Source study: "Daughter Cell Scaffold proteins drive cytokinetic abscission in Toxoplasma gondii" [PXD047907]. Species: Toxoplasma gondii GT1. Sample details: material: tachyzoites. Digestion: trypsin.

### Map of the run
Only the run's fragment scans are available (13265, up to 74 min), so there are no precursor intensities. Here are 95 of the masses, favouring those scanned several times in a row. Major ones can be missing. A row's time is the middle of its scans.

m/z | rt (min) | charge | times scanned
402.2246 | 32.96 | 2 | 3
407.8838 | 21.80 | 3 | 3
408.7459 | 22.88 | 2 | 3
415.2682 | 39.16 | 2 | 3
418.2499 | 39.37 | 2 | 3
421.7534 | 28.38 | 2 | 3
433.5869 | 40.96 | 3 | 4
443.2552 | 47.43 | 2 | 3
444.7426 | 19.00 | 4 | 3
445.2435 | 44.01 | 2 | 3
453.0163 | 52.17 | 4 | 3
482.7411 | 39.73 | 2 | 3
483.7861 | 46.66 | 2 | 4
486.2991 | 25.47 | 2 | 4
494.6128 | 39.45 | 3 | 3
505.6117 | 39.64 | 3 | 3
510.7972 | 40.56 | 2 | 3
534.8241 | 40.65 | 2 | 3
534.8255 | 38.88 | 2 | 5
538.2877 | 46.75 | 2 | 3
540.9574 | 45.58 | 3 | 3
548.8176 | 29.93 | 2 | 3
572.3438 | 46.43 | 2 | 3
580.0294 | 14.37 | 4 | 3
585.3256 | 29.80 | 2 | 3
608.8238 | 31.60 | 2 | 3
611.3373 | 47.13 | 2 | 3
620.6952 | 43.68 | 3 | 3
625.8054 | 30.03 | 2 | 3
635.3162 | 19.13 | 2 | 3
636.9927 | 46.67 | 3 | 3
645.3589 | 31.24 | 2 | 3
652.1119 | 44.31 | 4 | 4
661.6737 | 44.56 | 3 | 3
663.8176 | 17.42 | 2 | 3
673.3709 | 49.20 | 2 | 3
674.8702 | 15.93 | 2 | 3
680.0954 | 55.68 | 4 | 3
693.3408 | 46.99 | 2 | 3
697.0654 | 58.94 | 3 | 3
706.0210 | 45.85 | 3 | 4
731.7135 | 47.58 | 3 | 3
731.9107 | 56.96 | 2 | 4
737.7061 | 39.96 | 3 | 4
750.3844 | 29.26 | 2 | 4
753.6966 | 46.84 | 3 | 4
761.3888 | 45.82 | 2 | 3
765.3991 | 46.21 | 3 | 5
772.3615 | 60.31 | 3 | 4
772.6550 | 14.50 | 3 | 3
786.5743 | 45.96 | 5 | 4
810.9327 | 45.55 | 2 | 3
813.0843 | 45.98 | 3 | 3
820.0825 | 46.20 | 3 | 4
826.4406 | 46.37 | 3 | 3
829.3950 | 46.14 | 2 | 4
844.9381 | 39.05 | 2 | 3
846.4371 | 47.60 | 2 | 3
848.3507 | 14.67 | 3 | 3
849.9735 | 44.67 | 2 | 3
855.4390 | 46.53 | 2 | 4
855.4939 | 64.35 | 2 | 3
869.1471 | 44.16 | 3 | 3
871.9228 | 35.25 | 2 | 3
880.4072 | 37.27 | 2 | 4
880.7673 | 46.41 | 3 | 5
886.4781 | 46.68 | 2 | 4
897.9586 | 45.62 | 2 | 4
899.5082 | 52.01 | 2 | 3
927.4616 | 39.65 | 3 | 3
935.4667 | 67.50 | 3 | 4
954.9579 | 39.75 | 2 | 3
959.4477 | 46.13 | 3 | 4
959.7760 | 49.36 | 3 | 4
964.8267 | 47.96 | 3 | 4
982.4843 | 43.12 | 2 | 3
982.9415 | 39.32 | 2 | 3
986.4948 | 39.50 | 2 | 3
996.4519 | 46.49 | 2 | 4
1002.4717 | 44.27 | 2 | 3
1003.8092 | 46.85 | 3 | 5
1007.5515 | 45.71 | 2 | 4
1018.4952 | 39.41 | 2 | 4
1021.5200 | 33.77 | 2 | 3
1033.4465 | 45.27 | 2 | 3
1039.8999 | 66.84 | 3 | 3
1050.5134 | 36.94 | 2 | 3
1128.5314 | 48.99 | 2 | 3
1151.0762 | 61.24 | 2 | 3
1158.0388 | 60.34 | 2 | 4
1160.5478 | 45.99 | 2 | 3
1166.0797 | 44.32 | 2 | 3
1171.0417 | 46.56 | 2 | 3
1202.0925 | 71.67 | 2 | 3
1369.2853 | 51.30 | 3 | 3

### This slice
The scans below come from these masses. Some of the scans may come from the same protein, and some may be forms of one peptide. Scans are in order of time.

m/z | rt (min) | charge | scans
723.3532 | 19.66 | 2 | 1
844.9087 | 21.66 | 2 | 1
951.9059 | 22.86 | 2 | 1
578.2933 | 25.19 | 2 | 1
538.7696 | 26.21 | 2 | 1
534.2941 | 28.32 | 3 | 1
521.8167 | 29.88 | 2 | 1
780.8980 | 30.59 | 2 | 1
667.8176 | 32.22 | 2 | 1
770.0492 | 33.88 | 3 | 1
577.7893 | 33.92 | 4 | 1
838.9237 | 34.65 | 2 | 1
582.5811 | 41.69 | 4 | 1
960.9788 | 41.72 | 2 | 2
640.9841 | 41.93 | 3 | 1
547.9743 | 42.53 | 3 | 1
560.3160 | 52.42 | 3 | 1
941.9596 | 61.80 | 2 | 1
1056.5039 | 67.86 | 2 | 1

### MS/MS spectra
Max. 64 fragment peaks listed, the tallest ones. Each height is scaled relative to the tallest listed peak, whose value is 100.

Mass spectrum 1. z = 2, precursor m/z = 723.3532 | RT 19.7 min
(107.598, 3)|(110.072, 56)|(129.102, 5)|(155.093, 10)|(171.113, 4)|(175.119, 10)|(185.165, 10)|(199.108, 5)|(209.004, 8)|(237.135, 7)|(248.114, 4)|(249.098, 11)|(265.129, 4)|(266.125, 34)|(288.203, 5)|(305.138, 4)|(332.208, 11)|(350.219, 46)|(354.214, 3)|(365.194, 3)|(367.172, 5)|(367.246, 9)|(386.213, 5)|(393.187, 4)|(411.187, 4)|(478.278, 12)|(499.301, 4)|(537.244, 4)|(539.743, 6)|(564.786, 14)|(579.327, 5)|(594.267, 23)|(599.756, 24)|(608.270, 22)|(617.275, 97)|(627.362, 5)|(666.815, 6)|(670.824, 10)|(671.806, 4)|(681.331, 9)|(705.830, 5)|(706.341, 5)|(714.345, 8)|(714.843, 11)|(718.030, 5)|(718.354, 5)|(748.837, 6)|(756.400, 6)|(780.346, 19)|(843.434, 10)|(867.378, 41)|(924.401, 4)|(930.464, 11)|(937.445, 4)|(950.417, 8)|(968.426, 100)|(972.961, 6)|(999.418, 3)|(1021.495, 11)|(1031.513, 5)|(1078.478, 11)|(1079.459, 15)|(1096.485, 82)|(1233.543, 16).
Assignment: LVHQTSWGC(+57.02)TTR
Match probability: 99%
Protein: proline--tRNA ligase (TGGT1_219850, S7V2A6)
Matched peaks: 110.072 (imm(H)) | 175.119 (y1) | 185.165 (a2) | 237.135 (int VH) | 266.125 (int HQ) | 332.208 (b3-H2O) | 350.219 (b3) | 365.194 (int VHQ) | 367.172 (int HQT) | 478.278 (b4) | 537.244 (y4) | 539.743 (y9-H2O²⁺) | 579.327 (b5) | 594.267 (y5) | 608.270 (y10-H2O²⁺) | 617.275 (y10²⁺) | 666.815 (y11²⁺) | 714.345 (precursor-H2O²⁺) | 714.843 (precursor-NH3²⁺) | 780.346 (y6) | 867.378 (y7) | 950.417 (y8-H2O) | 968.426 (y8) | 1078.478 (y9-H2O) | 1079.459 (y9-NH3) | 1096.485 (y9) | 1233.543 (y10)

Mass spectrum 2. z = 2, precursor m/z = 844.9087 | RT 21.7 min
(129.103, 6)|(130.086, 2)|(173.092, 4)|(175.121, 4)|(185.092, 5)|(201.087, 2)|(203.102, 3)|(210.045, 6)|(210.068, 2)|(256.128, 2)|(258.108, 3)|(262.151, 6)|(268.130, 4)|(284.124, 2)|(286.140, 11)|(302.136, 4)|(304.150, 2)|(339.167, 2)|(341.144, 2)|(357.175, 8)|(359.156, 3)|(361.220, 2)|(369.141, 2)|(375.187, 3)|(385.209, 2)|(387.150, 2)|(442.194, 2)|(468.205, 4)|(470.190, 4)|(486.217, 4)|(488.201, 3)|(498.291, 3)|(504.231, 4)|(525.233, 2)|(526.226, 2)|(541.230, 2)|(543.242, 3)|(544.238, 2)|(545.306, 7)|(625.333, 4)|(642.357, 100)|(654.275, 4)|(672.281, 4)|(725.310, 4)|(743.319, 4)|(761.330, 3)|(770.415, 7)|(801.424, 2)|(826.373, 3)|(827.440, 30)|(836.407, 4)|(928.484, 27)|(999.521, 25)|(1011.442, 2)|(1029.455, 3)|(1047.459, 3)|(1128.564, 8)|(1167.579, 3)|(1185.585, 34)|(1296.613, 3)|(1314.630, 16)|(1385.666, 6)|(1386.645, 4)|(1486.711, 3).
Assignment: TTTAEGEATGQPPSVSR
Match probability: 99%
Protein: Putative ubiquitin specific protease 39 isoform 2 (TGGT1_294360, A0A125YRG4)
Matched peaks: 173.092 (int TA) | 175.121 (y1) | 185.092 (b2-H2O) | 201.087 (int AE) | 203.102 (b2) | 258.108 (int AEG) | 262.151 (y2) | 284.124 (int TAE-H2O) | 286.140 (b3-H2O) | 302.136 (int TAE) | 304.150 (b3) | 357.175 (b4-H2O) | 359.156 (int TAEG) | 361.220 (y3) | 375.187 (b4) | 387.150 (int AEGE) | 486.217 (b5-H2O) | 504.231 (b5) | 543.242 (b6-H2O) | 545.306 (y5) | 625.333 (y6-NH3) | 642.357 (y6) | 672.281 (b7-H2O) | 743.319 (b8-H2O) | 761.330 (b8) | 770.415 (y7) | 827.440 (y8) | 928.484 (y9) | 999.521 (y10) | 1029.455 (b11-H2O) | 1047.459 (b11) | 1128.564 (y11) | 1167.579 (y12-H2O) | 1185.585 (y12) | 1296.613 (y13-H2O) | 1314.630 (y13) | 1385.666 (y14) | 1486.711 (y15)

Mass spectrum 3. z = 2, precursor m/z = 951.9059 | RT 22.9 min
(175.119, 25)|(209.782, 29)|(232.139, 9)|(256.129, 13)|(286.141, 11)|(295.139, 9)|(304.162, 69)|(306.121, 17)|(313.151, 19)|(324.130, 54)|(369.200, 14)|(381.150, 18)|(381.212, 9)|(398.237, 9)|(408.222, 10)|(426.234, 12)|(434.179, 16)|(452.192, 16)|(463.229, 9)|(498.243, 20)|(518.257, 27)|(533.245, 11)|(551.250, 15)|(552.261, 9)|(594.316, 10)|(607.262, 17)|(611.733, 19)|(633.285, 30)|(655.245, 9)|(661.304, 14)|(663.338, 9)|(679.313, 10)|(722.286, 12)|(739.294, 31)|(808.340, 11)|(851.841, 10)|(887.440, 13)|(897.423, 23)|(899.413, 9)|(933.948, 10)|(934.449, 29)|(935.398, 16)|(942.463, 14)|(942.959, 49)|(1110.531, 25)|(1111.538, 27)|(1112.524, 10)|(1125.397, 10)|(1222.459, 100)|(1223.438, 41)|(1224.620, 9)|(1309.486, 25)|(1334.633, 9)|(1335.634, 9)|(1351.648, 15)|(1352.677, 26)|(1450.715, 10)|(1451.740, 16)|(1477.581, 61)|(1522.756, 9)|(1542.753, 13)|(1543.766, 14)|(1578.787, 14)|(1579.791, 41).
Assignment: LSGPAPASPGAC(+57.02)DDC(+57.02)GQSR
Match probability: 90%
Protein: Uncharacterized protein (TGGT1_223610, S7WC25)
Matched peaks: 175.119 (y1) | 256.129 (int PAS) | 313.151 (int SGPA) | 398.237 (a5) | 408.222 (b5-H2O) | 426.234 (b5) | 594.316 (b7) | 607.262 (y5) | 611.733 (y11²⁺) | 655.245 (y12²⁺) | 663.338 (b8-H2O) | 722.286 (y6) | 739.294 (y14²⁺) | 851.841 (y17²⁺) | 1125.397 (y10) | 1222.459 (y11) | 1309.486 (y12) | 1477.581 (y14)

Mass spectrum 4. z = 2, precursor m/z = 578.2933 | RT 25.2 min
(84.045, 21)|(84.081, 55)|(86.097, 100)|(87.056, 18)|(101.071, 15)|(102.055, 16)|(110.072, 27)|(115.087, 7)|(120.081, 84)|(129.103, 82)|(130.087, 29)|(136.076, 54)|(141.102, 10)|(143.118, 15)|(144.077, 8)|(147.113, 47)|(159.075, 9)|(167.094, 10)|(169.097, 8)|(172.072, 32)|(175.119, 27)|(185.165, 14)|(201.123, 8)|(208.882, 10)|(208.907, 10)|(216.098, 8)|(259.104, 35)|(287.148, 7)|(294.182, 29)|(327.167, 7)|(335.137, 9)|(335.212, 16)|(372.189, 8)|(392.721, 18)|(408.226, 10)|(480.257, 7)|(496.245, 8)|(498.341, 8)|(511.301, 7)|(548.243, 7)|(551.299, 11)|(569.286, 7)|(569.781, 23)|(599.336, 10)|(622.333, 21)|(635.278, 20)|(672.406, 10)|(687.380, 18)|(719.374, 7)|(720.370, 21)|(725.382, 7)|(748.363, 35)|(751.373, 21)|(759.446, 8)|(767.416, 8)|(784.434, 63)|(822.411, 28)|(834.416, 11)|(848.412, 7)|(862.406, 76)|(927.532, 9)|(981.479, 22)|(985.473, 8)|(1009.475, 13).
Assignment: FRDESLNFK
Match probability: 99%
Protein: Putative ATP-binding cassette sub-family E member 1 (TGGT1_216790, A0A125YMA0)
Matched peaks: 84.045 (imm(E-H2O)) | 84.081 (imm(K-NH3)) | 86.097 (imm(L/I)) | 87.056 (imm(N)) | 102.055 (imm(E)) | 120.081 (imm(F)) | 129.103 (y1-H2O) | 130.087 (y1-NH3) | 147.113 (y1) | 287.148 (b2-NH3) | 294.182 (y2) | 408.226 (y3) | 548.243 (b4) | 569.286 (precursor-H2O²⁺) | 569.781 (precursor-NH3²⁺) | 635.278 (b5) | 719.374 (y6-H2O) | 720.370 (a6) | 748.363 (b6) | 834.416 (a7) | 862.406 (b7) | 981.479 (a8) | 1009.475 (b8)

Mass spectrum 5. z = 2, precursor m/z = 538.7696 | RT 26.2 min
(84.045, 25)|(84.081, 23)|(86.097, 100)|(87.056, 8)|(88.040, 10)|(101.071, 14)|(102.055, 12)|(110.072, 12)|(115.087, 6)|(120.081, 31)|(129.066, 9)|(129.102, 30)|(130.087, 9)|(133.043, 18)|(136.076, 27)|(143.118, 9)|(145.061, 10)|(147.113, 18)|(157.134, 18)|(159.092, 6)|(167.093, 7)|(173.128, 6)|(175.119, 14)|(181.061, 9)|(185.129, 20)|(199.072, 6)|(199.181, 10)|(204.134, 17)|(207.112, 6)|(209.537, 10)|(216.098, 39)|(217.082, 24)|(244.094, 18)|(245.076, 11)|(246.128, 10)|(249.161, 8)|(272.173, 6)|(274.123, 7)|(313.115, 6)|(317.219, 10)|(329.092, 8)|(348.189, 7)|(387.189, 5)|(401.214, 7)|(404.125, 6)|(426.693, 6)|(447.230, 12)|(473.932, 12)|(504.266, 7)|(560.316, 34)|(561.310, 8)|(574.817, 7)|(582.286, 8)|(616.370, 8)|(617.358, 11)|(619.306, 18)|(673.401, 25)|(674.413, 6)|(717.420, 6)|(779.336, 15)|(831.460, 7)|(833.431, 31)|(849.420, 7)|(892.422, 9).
Assignment: DENTGEILGK at M+1
Match probability: 90%
Protein: proline--tRNA ligase (TGGT1_219850, S7V2A6)
Matched peaks: 84.045 (imm(E-H2O)) | 84.081 (imm(K-NH3)) | 86.097 (imm(L/I)) | 87.056 (imm(N)) | 88.040 (a1) | 102.055 (imm(E)) | 129.102 (y1-H2O) | 130.087 (y1-NH3) | 147.113 (y1) | 204.134 (y2) | 217.082 (a2) | 245.076 (b2) | 317.219 (y3) | 616.370 (y6) | 717.420 (y7) | 831.460 (y8)

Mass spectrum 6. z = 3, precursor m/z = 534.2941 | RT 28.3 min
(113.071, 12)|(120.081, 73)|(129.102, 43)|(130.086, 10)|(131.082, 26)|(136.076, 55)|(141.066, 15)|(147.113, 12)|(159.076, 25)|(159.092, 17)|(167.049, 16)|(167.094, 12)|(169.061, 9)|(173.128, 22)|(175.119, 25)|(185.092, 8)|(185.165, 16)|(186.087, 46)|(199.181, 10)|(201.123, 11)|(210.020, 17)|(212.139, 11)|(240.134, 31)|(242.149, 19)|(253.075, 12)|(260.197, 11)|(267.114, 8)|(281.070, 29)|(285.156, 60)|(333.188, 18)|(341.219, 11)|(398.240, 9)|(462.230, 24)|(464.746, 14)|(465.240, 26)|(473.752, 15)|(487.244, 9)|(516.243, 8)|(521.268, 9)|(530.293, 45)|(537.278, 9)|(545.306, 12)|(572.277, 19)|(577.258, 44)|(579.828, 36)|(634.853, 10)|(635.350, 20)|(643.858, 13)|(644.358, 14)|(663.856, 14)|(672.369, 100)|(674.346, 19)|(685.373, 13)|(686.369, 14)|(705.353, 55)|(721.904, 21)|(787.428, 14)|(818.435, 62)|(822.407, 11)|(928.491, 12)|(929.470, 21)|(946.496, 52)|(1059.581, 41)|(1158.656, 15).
Assignment: GTVGQVIQLKDETGR
Match probability: 99%
Protein: Putative ATP-binding cassette sub-family E member 1 (TGGT1_216790, A0A125YMA0)
Matched peaks: 131.082 (a2) | 141.066 (b2-H2O) | 159.076 (b2) | 173.128 (int TV-CO) | 175.119 (y1) | 186.087 (int GQ) | 201.123 (int TV) | 240.134 (b3-H2O) | 242.149 (int IQ) | 285.156 (int VGQ) | 333.188 (y3) | 341.219 (int QVI) | 398.240 (int GQVI) | 462.230 (y4) | 464.746 (y8-H2O²⁺) | 465.240 (y8-NH3²⁺) | 473.752 (y8²⁺) | 530.293 (y9²⁺) | 577.258 (y5) | 579.828 (y10²⁺) | 634.853 (b12²⁺) | 635.350 (y11-NH3²⁺) | 643.858 (y11²⁺) | 644.358 (y11²⁺+i) | 663.856 (y12-NH3²⁺) | 672.369 (y12²⁺) | 685.373 (b13²⁺) | 705.353 (y6) | 721.904 (y13²⁺) | 818.435 (y7) | 928.491 (y8-H2O) | 929.470 (y8-NH3) | 946.496 (y8) | 1059.581 (y9) | 1158.656 (y10)

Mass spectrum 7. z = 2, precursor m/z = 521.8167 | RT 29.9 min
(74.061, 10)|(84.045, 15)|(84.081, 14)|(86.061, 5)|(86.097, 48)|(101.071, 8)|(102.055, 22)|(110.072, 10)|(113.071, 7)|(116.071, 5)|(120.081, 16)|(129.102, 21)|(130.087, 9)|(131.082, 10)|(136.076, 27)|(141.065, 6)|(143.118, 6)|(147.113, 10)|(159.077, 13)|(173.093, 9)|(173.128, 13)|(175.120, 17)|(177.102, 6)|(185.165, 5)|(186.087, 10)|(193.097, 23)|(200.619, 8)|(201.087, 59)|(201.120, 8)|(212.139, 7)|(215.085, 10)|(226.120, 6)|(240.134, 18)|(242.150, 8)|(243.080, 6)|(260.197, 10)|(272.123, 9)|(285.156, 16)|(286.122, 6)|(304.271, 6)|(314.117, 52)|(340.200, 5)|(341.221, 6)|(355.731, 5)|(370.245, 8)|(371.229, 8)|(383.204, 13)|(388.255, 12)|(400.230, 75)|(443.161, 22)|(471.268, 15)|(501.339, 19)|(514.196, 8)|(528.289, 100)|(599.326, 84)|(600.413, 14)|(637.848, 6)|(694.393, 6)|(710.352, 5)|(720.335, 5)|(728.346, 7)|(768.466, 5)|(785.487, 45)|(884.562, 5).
Relative to scan 6, the neutral mass is about 558.24 Da lighter. Shared peaks include that scan's b2. Moved by the same mass: that scan's y6 to 147.113 (y1 here), y7 to 260.197 (y2 here), y8 to 388.255 (y3 here), y9 to 501.339 (y4 here), y10 to 600.413 (y5 here).
Assignment: GTVGQVIQLK
Match probability: 99%
Protein: Putative ATP-binding cassette sub-family E member 1 (TGGT1_216790, A0A125YMA0)
Matched peaks: 74.061 (imm(T)) | 84.045 (imm(Q-NH3)) | 84.081 (imm(K-NH3)) | 86.097 (imm(L/I)) | 101.071 (imm(Q)) | 129.102 (y1-H2O) | 130.087 (y1-NH3) | 131.082 (a2) | 141.065 (b2-H2O) | 147.113 (y1) | 159.077 (b2) | 240.134 (b3-H2O) | 260.197 (y2) | 285.156 (int VGQ) | 341.221 (int QVI) | 370.245 (y3-H2O) | 371.229 (y3-NH3) | 388.255 (y3) | 501.339 (y4) | 600.413 (y5) | 768.466 (y7-NH3) | 785.487 (y7) | 884.562 (y8)

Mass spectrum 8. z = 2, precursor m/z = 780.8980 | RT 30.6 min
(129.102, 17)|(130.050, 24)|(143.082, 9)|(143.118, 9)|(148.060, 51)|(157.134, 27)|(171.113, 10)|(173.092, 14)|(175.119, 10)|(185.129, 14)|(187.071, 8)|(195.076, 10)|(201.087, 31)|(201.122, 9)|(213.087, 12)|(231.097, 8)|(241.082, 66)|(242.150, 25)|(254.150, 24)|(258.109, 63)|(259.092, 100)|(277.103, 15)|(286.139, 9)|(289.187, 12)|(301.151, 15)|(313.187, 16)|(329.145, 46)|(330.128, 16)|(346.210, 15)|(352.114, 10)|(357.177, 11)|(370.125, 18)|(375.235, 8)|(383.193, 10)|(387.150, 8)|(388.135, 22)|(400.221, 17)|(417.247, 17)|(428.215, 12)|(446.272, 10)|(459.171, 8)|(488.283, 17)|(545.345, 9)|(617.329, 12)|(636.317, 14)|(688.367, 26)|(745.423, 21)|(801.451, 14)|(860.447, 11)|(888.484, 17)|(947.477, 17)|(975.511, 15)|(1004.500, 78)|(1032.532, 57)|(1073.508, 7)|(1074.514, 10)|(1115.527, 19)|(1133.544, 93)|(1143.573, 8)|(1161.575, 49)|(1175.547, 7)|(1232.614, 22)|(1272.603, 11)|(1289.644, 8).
Assignment: ASLQEGSSLAEAAGAAK
Match probability: 99%
Protein: Putative ubiquitin specific protease 39 isoform 2 (TGGT1_294360, A0A125YRG4)
Matched peaks: 129.102 (y1-H2O) | 201.122 (y2-NH3) | 254.150 (b3-H2O) | 289.187 (y3) | 329.145 (int EAAG) | 346.210 (y4) | 383.193 (b4-NH3) | 400.221 (b4) | 417.247 (y5) | 428.215 (int LQEG) | 488.283 (y6) | 617.329 (y7) | 636.317 (y14-H2O²⁺) | 688.367 (y8) | 801.451 (y9) | 888.484 (y10) | 975.511 (y11) | 1032.532 (y12) | 1073.508 (b11) | 1074.514 (b11+i) | 1143.573 (y13-H2O) | 1161.575 (y13) | 1272.603 (b14) | 1289.644 (y14)

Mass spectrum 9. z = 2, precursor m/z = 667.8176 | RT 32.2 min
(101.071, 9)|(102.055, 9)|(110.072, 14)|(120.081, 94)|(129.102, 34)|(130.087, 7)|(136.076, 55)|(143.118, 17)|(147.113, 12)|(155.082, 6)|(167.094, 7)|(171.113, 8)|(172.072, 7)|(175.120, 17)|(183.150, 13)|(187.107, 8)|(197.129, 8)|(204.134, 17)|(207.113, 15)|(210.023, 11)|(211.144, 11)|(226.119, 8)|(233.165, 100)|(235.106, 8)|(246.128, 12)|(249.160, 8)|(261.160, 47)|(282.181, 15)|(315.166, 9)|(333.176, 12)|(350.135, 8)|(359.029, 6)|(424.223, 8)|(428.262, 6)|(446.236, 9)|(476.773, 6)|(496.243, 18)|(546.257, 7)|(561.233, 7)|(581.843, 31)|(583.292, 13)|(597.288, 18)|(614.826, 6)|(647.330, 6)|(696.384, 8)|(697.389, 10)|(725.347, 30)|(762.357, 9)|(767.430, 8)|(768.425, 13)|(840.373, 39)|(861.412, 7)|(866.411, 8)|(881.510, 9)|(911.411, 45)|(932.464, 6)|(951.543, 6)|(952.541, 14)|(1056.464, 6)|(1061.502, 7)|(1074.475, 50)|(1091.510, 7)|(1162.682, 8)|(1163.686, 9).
Assignment: FLYADGATYEGK
Match probability: 99%
Protein: Membrane occupation and recognition nexus protein MORN1 (TGGT1_310440, A0A125YJY7)
Matched peaks: 102.055 (imm(E)) | 120.081 (imm(F)) | 129.102 (y1-H2O) | 130.087 (y1-NH3) | 136.076 (imm(Y)) | 147.113 (y1) | 187.107 (y2-NH3) | 204.134 (y2) | 207.113 (int YA-CO) | 233.165 (a2) | 235.106 (int YA) | 261.160 (b2) | 315.166 (y3-H2O) | 333.176 (y3) | 350.135 (int YAD) | 424.223 (b3) | 496.243 (y4) | 597.288 (y5) | 725.347 (y7) | 840.373 (y8) | 911.411 (y9) | 1056.464 (y10-H2O) | 1074.475 (y10)

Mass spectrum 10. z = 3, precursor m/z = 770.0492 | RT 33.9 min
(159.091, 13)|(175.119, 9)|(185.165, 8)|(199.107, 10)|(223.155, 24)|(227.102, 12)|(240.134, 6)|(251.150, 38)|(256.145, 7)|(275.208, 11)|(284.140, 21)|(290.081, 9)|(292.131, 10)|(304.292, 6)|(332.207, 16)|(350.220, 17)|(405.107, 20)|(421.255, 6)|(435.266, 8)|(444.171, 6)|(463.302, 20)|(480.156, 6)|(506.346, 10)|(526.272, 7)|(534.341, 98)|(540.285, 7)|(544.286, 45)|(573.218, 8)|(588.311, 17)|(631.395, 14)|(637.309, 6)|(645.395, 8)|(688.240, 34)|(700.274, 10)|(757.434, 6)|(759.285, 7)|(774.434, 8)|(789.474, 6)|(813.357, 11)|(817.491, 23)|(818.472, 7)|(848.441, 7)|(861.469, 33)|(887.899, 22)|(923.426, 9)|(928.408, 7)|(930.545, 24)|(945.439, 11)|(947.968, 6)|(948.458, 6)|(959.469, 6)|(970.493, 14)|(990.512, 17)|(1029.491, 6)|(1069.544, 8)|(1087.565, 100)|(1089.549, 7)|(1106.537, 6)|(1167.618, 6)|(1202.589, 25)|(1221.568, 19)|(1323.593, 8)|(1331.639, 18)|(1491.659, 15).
Assignment: HLVLAPWC(+57.02)EDPESEEQIKK
Match probability: 99%
Protein: proline--tRNA ligase (TGGT1_219850, S7V2A6)
Matched peaks: 159.091 (imm(W)) | 199.107 (int PE-CO) | 223.155 (a2) | 227.102 (int PE) | 251.150 (b2) | 256.145 (int PW-CO) | 275.208 (y2) | 284.140 (int PW) | 290.081 (int C(+57.02)E) | 332.207 (b3-H2O) | 350.220 (b3) | 405.107 (int C(+57.02)ED) | 444.171 (int PWC(+57.02)) | 463.302 (b4) | 506.346 (a5) | 534.341 (b5) | 544.286 (y9²⁺) | 631.395 (b6) | 645.395 (y5) | 688.240 (int PWC(+57.02)ED) | 774.434 (y6) | 861.469 (y7) | 887.899 (y14²⁺) | 923.426 (y15²⁺) | 990.512 (y8) | 1029.491 (y17²⁺) | 1069.544 (y9-H2O) | 1087.565 (y9) | 1106.537 (b9) | 1202.589 (y10) | 1221.568 (b10) | 1331.639 (y11) | 1491.659 (y12)

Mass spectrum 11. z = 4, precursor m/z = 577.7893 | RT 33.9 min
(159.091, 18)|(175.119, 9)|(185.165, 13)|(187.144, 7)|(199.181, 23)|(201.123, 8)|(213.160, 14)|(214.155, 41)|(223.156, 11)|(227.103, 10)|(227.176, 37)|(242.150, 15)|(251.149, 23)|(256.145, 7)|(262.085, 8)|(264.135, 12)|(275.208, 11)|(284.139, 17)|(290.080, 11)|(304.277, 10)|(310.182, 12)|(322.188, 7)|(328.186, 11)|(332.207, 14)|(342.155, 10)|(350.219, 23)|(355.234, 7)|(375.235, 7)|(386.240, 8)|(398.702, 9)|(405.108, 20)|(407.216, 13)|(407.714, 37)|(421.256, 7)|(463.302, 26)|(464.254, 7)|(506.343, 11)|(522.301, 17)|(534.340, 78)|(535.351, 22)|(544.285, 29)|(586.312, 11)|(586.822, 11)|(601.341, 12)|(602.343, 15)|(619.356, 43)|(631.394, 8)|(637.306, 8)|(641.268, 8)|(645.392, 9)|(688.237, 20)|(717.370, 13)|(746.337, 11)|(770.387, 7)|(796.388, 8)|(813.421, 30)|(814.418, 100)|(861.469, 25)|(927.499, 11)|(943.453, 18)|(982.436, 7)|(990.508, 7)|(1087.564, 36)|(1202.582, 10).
The same neutral mass as scan 10, at another charge and at about the same time. Recurring here: scan 10's b6, y2, y5, y7, y8, y9, y9²⁺ and y10.
Assignment: HLVLAPWC(+57.02)EDPESEEQIKK
Match probability: 99%
Protein: proline--tRNA ligase (TGGT1_219850, S7V2A6)
Matched peaks: 159.091 (imm(W)) | 223.156 (a2) | 251.149 (b2) | 275.208 (y2) | 332.207 (b3-H2O) | 350.219 (b3) | 405.108 (int C(+57.02)ED) | 463.302 (b4) | 506.343 (a5) | 534.340 (b5) | 544.285 (y9²⁺) | 631.394 (b6) | 645.392 (y5) | 688.237 (int PWC(+57.02)ED) | 746.337 (y12²⁺) | 861.469 (y7) | 990.508 (y8) | 1087.564 (y9) | 1202.582 (y10)

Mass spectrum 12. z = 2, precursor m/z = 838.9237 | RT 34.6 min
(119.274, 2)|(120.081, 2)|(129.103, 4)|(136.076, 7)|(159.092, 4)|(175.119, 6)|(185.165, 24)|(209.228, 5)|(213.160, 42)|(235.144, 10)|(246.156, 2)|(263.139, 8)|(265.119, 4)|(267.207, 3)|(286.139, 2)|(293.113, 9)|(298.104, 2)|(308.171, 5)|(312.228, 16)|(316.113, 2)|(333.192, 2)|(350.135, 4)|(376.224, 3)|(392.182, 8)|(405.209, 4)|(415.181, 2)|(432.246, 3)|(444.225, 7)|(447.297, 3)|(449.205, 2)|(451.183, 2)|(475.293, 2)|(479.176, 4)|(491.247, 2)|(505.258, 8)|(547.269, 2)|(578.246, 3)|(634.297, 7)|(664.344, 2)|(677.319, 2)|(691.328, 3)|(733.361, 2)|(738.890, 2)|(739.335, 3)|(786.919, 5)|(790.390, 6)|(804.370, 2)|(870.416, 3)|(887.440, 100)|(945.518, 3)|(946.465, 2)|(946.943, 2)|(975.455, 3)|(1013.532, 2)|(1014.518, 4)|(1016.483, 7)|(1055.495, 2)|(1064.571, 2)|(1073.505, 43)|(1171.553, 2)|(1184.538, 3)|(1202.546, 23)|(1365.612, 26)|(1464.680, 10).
Assignment: VIVYEGEPGVEC(+57.02)VAR
Match probability: 99%
Protein: Putative ATP-binding cassette sub-family E member 1 (TGGT1_216790, A0A125YMA0)
Matched peaks: 136.076 (imm(Y)) | 175.119 (y1) | 185.165 (a2) | 213.160 (b2) | 235.144 (int VY-CO) | 246.156 (y2) | 263.139 (int VY) | 265.119 (int YE-CO) | 286.139 (int GVE) | 293.113 (int YE) | 298.104 (int EGE-H2O) | 312.228 (b3) | 316.113 (int EGE) | 350.135 (int YEG) | 376.224 (int IVY) | 392.182 (int VYE) | 444.225 (y8²⁺) | 447.297 (a4) | 449.205 (int VYEG) | 475.293 (b4) | 479.176 (int YEGE) | 505.258 (y4) | 634.297 (y5) | 733.361 (y6) | 870.416 (y8-NH3) | 1016.483 (y9) | 1055.495 (y10-H2O) | 1073.505 (y10) | 1184.538 (y11-H2O) | 1202.546 (y11) | 1365.612 (y12) | 1464.680 (y13)

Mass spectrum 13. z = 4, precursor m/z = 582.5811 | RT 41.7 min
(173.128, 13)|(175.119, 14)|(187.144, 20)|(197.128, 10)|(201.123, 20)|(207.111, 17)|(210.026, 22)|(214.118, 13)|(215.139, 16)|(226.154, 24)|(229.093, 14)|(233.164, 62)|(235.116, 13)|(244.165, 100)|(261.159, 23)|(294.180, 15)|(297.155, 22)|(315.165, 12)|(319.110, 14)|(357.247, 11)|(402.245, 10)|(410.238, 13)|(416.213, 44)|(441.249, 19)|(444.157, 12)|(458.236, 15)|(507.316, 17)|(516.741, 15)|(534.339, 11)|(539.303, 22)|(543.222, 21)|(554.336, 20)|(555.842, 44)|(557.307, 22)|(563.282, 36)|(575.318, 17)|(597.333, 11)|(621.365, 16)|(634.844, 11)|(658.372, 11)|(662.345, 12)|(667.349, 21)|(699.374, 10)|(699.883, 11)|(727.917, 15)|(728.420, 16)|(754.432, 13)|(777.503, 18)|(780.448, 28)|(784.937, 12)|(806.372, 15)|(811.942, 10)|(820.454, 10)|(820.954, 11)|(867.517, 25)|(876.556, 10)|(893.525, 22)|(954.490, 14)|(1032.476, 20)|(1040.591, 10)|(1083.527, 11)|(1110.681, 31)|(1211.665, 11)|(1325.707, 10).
Assignment: FLGGVTIANGGVMPHVHAVLLPK
Match probability: 99%
Protein: Histone H2A (TGGT1_261580, A0A125YFR2)
Matched peaks: 214.118 (int GGV) | 226.154 (y2-H2O) | 229.093 (int NGG) | 233.164 (a2) | 244.165 (y2) | 261.159 (b2) | 315.165 (int GGVT) | 357.247 (y3) | 507.316 (y9²⁺) | 555.842 (y10²⁺) | 557.307 (b6-H2O) | 575.318 (b6) | 621.365 (y11²⁺) | 727.917 (y14²⁺) | 728.420 (y14²⁺+i) | 777.503 (y7) | 784.937 (y15²⁺) | 811.942 (y16-NH3²⁺) | 820.454 (y16²⁺) | 820.954 (y16²⁺+i) | 876.556 (y8) | 1110.681 (y10)
Likely co-fragmented peptide: GKDYVVEDGDIIFFK [z=3] - 294.180 (y2) | 441.249 (y3) | 554.336 (y4) | 563.282 (b5) | 662.345 (b6) | 954.490 (y8) | 1083.527 (y9)

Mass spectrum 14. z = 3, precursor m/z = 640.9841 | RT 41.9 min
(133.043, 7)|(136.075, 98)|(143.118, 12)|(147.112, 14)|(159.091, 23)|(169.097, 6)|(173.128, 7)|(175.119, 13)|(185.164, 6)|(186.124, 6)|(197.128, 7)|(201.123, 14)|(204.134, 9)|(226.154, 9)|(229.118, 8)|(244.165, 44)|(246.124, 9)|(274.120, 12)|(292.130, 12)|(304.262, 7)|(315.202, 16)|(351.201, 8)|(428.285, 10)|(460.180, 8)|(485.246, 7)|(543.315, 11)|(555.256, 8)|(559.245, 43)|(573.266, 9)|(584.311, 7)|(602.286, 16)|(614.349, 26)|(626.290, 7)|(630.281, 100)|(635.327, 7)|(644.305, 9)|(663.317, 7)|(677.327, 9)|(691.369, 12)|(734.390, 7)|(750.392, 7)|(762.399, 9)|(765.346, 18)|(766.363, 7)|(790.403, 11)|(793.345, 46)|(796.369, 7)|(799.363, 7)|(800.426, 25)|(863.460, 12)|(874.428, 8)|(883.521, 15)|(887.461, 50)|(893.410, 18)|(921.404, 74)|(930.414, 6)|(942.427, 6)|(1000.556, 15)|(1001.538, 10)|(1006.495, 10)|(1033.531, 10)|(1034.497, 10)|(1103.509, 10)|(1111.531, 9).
Assignment: RDTGEAYQISWADLAPK
Match probability: 99%
Protein: proline--tRNA ligase (TGGT1_219850, S7V2A6)
Matched peaks: 136.075 (imm(Y)) | 147.112 (y1) | 159.091 (imm(W)) | 169.097 (int AP) | 173.128 (int IS-CO) | 201.123 (int IS) | 226.154 (y2-H2O) | 229.118 (int DL) | 244.165 (y2) | 246.124 (int SW-CO) | 274.120 (int SW) | 292.130 (int YQ) | 315.202 (y3) | 428.285 (y4) | 460.180 (int SWAD) | 543.315 (y5) | 559.245 (b5) | 602.286 (a6) | 614.349 (y6) | 630.281 (b6) | 765.346 (a7) | 793.345 (b7) | 800.426 (y7) | 887.461 (y8) | 893.410 (a8) | 921.404 (b8) | 1006.495 (a9) | 1034.497 (b9) | 1103.509 (b10-H2O)

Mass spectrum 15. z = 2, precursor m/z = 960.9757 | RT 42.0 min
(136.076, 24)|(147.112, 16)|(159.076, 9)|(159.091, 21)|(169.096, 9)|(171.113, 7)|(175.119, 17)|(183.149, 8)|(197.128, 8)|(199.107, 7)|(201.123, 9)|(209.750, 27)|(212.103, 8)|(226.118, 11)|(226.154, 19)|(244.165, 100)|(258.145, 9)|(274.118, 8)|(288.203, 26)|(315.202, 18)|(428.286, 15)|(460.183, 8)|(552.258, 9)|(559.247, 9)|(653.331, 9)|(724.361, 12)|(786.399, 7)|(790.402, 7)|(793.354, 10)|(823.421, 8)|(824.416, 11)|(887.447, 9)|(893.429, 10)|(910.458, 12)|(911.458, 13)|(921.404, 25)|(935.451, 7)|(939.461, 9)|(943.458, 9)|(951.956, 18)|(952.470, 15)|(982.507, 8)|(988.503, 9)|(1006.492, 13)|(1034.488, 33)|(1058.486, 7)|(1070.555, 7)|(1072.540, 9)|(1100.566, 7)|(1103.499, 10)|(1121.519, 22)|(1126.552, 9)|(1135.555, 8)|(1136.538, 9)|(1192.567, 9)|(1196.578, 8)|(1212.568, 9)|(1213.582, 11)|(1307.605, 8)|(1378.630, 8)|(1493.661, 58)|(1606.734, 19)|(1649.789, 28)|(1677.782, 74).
Same neutral mass as scan 14, in a different charge state and at about the same time. Shared peaks include that scan's b5, b8, b9, y1, y2, y3 and y4.
Assignment: RDTGEAYQISWADLAPK
Match probability: 99%
Protein: proline--tRNA ligase (TGGT1_219850, S7V2A6)
Matched peaks: 136.076 (imm(Y)) | 147.112 (y1) | 159.076 (int TG) | 159.091 (imm(W)) | 169.096 (int AP) | 201.123 (int IS) | 226.154 (y2-H2O) | 244.165 (y2) | 274.118 (int SW) | 315.202 (y3) | 428.286 (y4) | 460.183 (int SWAD) | 552.258 (b10-H2O²⁺) | 559.247 (b5) | 921.404 (b8) | 952.470 (precursor-NH3²⁺) | 1006.492 (a9) | 1034.488 (b9) | 1103.499 (b10-H2O) | 1121.519 (b10) | 1307.605 (b11) | 1378.630 (b12) | 1493.661 (b13) | 1606.734 (b14) | 1649.789 (a15) | 1677.782 (b15)

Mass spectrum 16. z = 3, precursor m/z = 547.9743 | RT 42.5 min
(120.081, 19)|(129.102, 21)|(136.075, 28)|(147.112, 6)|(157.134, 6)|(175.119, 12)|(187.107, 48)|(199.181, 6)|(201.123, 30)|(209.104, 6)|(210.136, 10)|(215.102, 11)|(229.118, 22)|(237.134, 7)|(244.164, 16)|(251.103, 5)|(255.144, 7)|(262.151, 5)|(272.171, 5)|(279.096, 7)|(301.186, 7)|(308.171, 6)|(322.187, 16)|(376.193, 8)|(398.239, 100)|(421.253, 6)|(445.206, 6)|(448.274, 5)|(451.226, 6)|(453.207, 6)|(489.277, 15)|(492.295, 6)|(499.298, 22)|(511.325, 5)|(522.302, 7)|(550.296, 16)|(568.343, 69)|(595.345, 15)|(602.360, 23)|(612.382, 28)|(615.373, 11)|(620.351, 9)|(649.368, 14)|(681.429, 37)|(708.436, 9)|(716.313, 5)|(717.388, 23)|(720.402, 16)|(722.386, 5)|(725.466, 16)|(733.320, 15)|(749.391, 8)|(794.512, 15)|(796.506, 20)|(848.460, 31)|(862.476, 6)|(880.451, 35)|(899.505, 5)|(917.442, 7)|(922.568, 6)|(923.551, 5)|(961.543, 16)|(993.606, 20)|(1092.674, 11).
Assignment: KC(+57.02)PFEAIAIINLPR
Match probability: 99%
Protein: Putative ATP-binding cassette sub-family E member 1 (TGGT1_216790, A0A125YMA0)
Matched peaks: 120.081 (imm(F)) | 175.119 (y1) | 255.144 (y2-NH3) | 272.171 (y2) | 499.298 (y4) | 612.382 (y5) | 708.436 (y6-NH3) | 725.466 (y6) | 796.506 (y7)
Likely co-fragmented peptide: VELAHVAQLIGLPGPK [z=3] - 147.112 (y1) | 229.118 (b2) | 244.164 (y2) | 301.186 (y3) | 398.239 (y4) | 511.325 (y5) | 550.296 (b5) | 568.343 (y6) | 649.368 (b6) | 681.429 (y7) | 720.402 (b7) | 794.512 (y8) | 848.460 (b8) | 922.568 (y9) | 961.543 (b9) | 993.606 (y10) | 1092.674 (y11)

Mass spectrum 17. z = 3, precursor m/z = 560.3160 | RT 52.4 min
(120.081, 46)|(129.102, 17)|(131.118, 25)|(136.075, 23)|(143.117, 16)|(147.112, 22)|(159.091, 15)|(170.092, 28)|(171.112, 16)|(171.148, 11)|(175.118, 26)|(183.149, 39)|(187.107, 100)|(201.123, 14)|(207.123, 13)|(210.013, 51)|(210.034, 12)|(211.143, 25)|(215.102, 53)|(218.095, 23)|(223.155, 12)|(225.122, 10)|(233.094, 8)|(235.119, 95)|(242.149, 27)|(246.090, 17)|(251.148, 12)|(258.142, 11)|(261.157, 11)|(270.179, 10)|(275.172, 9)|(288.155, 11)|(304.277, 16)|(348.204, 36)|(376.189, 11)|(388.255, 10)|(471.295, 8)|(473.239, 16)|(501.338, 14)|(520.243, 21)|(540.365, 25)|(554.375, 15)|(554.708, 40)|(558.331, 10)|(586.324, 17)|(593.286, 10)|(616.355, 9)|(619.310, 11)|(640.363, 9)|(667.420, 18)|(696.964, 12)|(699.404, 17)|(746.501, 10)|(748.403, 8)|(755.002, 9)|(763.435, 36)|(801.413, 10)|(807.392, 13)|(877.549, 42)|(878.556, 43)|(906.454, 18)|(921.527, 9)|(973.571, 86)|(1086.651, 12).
Assignment: NMIPHIPIFDLLQK
Match probability: 99%
Protein: Putative ubiquitin specific protease 39 isoform 2 (TGGT1_294360, A0A125YRG4)
Matched peaks: 120.081 (imm(F)) | 129.102 (y1-H2O) | 147.112 (y1) | 218.095 (a2) | 246.090 (b2) | 258.142 (y2-NH3) | 275.172 (y2) | 348.204 (int IPH) | 376.189 (int IFD) | 388.255 (y3) | 471.295 (int IPIF) | 473.239 (int PIFD) | 501.338 (y4) | 586.324 (int PIFDL) | 593.286 (b5) | 699.404 (int PIFDLL) | 763.435 (y6) | 973.571 (y8) | 1086.651 (y9)

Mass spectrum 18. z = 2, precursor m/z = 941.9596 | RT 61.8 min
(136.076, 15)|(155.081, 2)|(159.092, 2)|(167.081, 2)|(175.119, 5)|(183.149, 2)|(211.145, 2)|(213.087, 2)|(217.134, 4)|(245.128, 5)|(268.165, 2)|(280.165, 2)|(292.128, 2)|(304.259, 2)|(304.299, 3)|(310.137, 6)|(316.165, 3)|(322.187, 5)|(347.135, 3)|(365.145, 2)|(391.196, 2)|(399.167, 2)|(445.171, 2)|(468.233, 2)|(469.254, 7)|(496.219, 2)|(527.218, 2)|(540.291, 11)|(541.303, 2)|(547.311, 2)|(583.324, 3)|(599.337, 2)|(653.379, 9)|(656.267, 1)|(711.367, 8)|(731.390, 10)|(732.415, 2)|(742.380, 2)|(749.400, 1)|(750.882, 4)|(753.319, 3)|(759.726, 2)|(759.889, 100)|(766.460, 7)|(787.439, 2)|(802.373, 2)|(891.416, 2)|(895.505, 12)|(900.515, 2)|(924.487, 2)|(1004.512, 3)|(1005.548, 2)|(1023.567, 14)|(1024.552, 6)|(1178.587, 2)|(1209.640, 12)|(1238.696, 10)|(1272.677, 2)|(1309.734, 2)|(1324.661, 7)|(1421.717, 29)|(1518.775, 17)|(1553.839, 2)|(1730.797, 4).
Assignment: YSNPPDWQEILAFFR
Match probability: 99%
Protein: Putative ATP-binding cassette sub-family E member 1 (TGGT1_216790, A0A125YMA0)
Matched peaks: 136.076 (imm(Y)) | 159.092 (imm(W)) | 175.119 (y1) | 213.087 (int PD) | 310.137 (int PPD) | 322.187 (y2) | 347.135 (b3-H2O) | 365.145 (b3) | 399.167 (int PDW) | 445.171 (b4-NH3) | 469.254 (y3) | 496.219 (int PPDW) | 540.291 (y4) | 653.379 (y5) | 656.267 (b6-H2O) | 711.367 (y11²⁺) | 750.882 (y12-H2O²⁺) | 753.319 (int PPDWQE) | 759.889 (y12²⁺) | 766.460 (y6) | 895.505 (y7) | 1005.548 (y8-H2O) | 1023.567 (y8) | 1209.640 (y9) | 1324.661 (y10) | 1421.717 (y11) | 1518.775 (y12)
Likely co-fragmented peptide: VYQATWAALPGLPFAPSLPLPLSETGK [z=3] - 391.196 (b3) | 731.390 (y7) | 1004.512 (b9) | 1238.696 (y12) | 1309.734 (y13)

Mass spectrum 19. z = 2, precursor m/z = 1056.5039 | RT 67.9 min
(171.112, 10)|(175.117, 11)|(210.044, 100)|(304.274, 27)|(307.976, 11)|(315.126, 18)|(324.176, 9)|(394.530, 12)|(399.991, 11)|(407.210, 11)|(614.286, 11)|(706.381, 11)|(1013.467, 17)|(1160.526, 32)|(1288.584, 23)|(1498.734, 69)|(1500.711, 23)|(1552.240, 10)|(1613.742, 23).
Assignment: IGEQADPLQFFC(+57.02)WLMTR
Match probability: 99%
Protein: Putative ubiquitin specific protease 39 isoform 2 (TGGT1_294360, A0A125YRG4)
Matched peaks: 171.112 (b2) | 175.117 (y1) | 315.126 (int GEQ) | 407.210 (y3) | 614.286 (b6) | 706.381 (y5) | 1013.467 (y7) | 1160.526 (y8) | 1288.584 (y9) | 1498.734 (y11) | 1613.742 (y12)

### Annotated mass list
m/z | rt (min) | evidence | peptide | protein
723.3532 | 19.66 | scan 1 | LVHQTSWGC(+57.02)TTR | proline--tRNA ligase (S7V2A6)
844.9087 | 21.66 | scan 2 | TTTAEGEATGQPPSVSR | Putative ubiquitin specific protease 39 isoform 2 (A0A125YRG4)
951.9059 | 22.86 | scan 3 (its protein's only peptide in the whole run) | LSGPAPASPGAC(+57.02)DDC(+57.02)GQSR | Uncharacterized protein (S7WC25) (rests on one peptide)
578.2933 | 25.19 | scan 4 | FRDESLNFK | Putative ATP-binding cassette sub-family E member 1 (A0A125YMA0)
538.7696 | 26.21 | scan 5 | DENTGEILGK at M+1 | proline--tRNA ligase (S7V2A6)
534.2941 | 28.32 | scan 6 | GTVGQVIQLKDETGR | Putative ATP-binding cassette sub-family E member 1 (A0A125YMA0)
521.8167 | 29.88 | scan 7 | GTVGQVIQLK | Putative ATP-binding cassette sub-family E member 1 (A0A125YMA0)
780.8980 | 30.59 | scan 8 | ASLQEGSSLAEAAGAAK | Putative ubiquitin specific protease 39 isoform 2 (A0A125YRG4)
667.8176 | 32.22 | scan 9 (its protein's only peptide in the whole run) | FLYADGATYEGK | Membrane occupation and recognition nexus protein MORN1 (A0A125YJY7) (rests on one peptide)
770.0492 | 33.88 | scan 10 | HLVLAPWC(+57.02)EDPESEEQIKK | proline--tRNA ligase (S7V2A6)
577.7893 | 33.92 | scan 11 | HLVLAPWC(+57.02)EDPESEEQIKK | proline--tRNA ligase (S7V2A6)
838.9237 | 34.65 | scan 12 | VIVYEGEPGVEC(+57.02)VAR | Putative ATP-binding cassette sub-family E member 1 (A0A125YMA0)
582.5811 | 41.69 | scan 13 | FLGGVTIANGGVMPHVHAVLLPK | Histone H2A (A0A125YFR2)
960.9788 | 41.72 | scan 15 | RDTGEAYQISWADLAPK | proline--tRNA ligase (S7V2A6)
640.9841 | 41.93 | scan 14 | RDTGEAYQISWADLAPK | proline--tRNA ligase (S7V2A6)
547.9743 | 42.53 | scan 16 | KC(+57.02)PFEAIAIINLPR | Putative ATP-binding cassette sub-family E member 1 (A0A125YMA0)
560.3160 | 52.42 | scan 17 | NMIPHIPIFDLLQK | Putative ubiquitin specific protease 39 isoform 2 (A0A125YRG4)
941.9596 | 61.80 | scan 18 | YSNPPDWQEILAFFR | Putative ATP-binding cassette sub-family E member 1 (A0A125YMA0)
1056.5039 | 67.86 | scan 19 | IGEQADPLQFFC(+57.02)WLMTR | Putative ubiquitin specific protease 39 isoform 2 (A0A125YRG4)

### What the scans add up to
- Scans 1, 5, 10, 11, 14 and 15: 4 peptides of proline--tRNA ligase (TGGT1_219850, S7V2A6). These scans cover residues 583-594, 629-638, 696-712 and 753-771 of its 830 residues.
- Scans 2, 8, 17 and 19: 4 peptides of Putative ubiquitin specific protease 39 isoform 2 (TGGT1_294360, A0A125YRG4). These scans cover residues 34-50, 277-293, 320-336 and 359-372 of its 571 residues.
- Scans 4, 6, 7, 12, 16 and 18: 6 peptides of Putative ATP-binding cassette sub-family E member 1 (TGGT1_216790, A0A125YMA0). These scans cover residues 75-88, 145-159, 193-207, 335-343 and 545-559 of its 613 residues.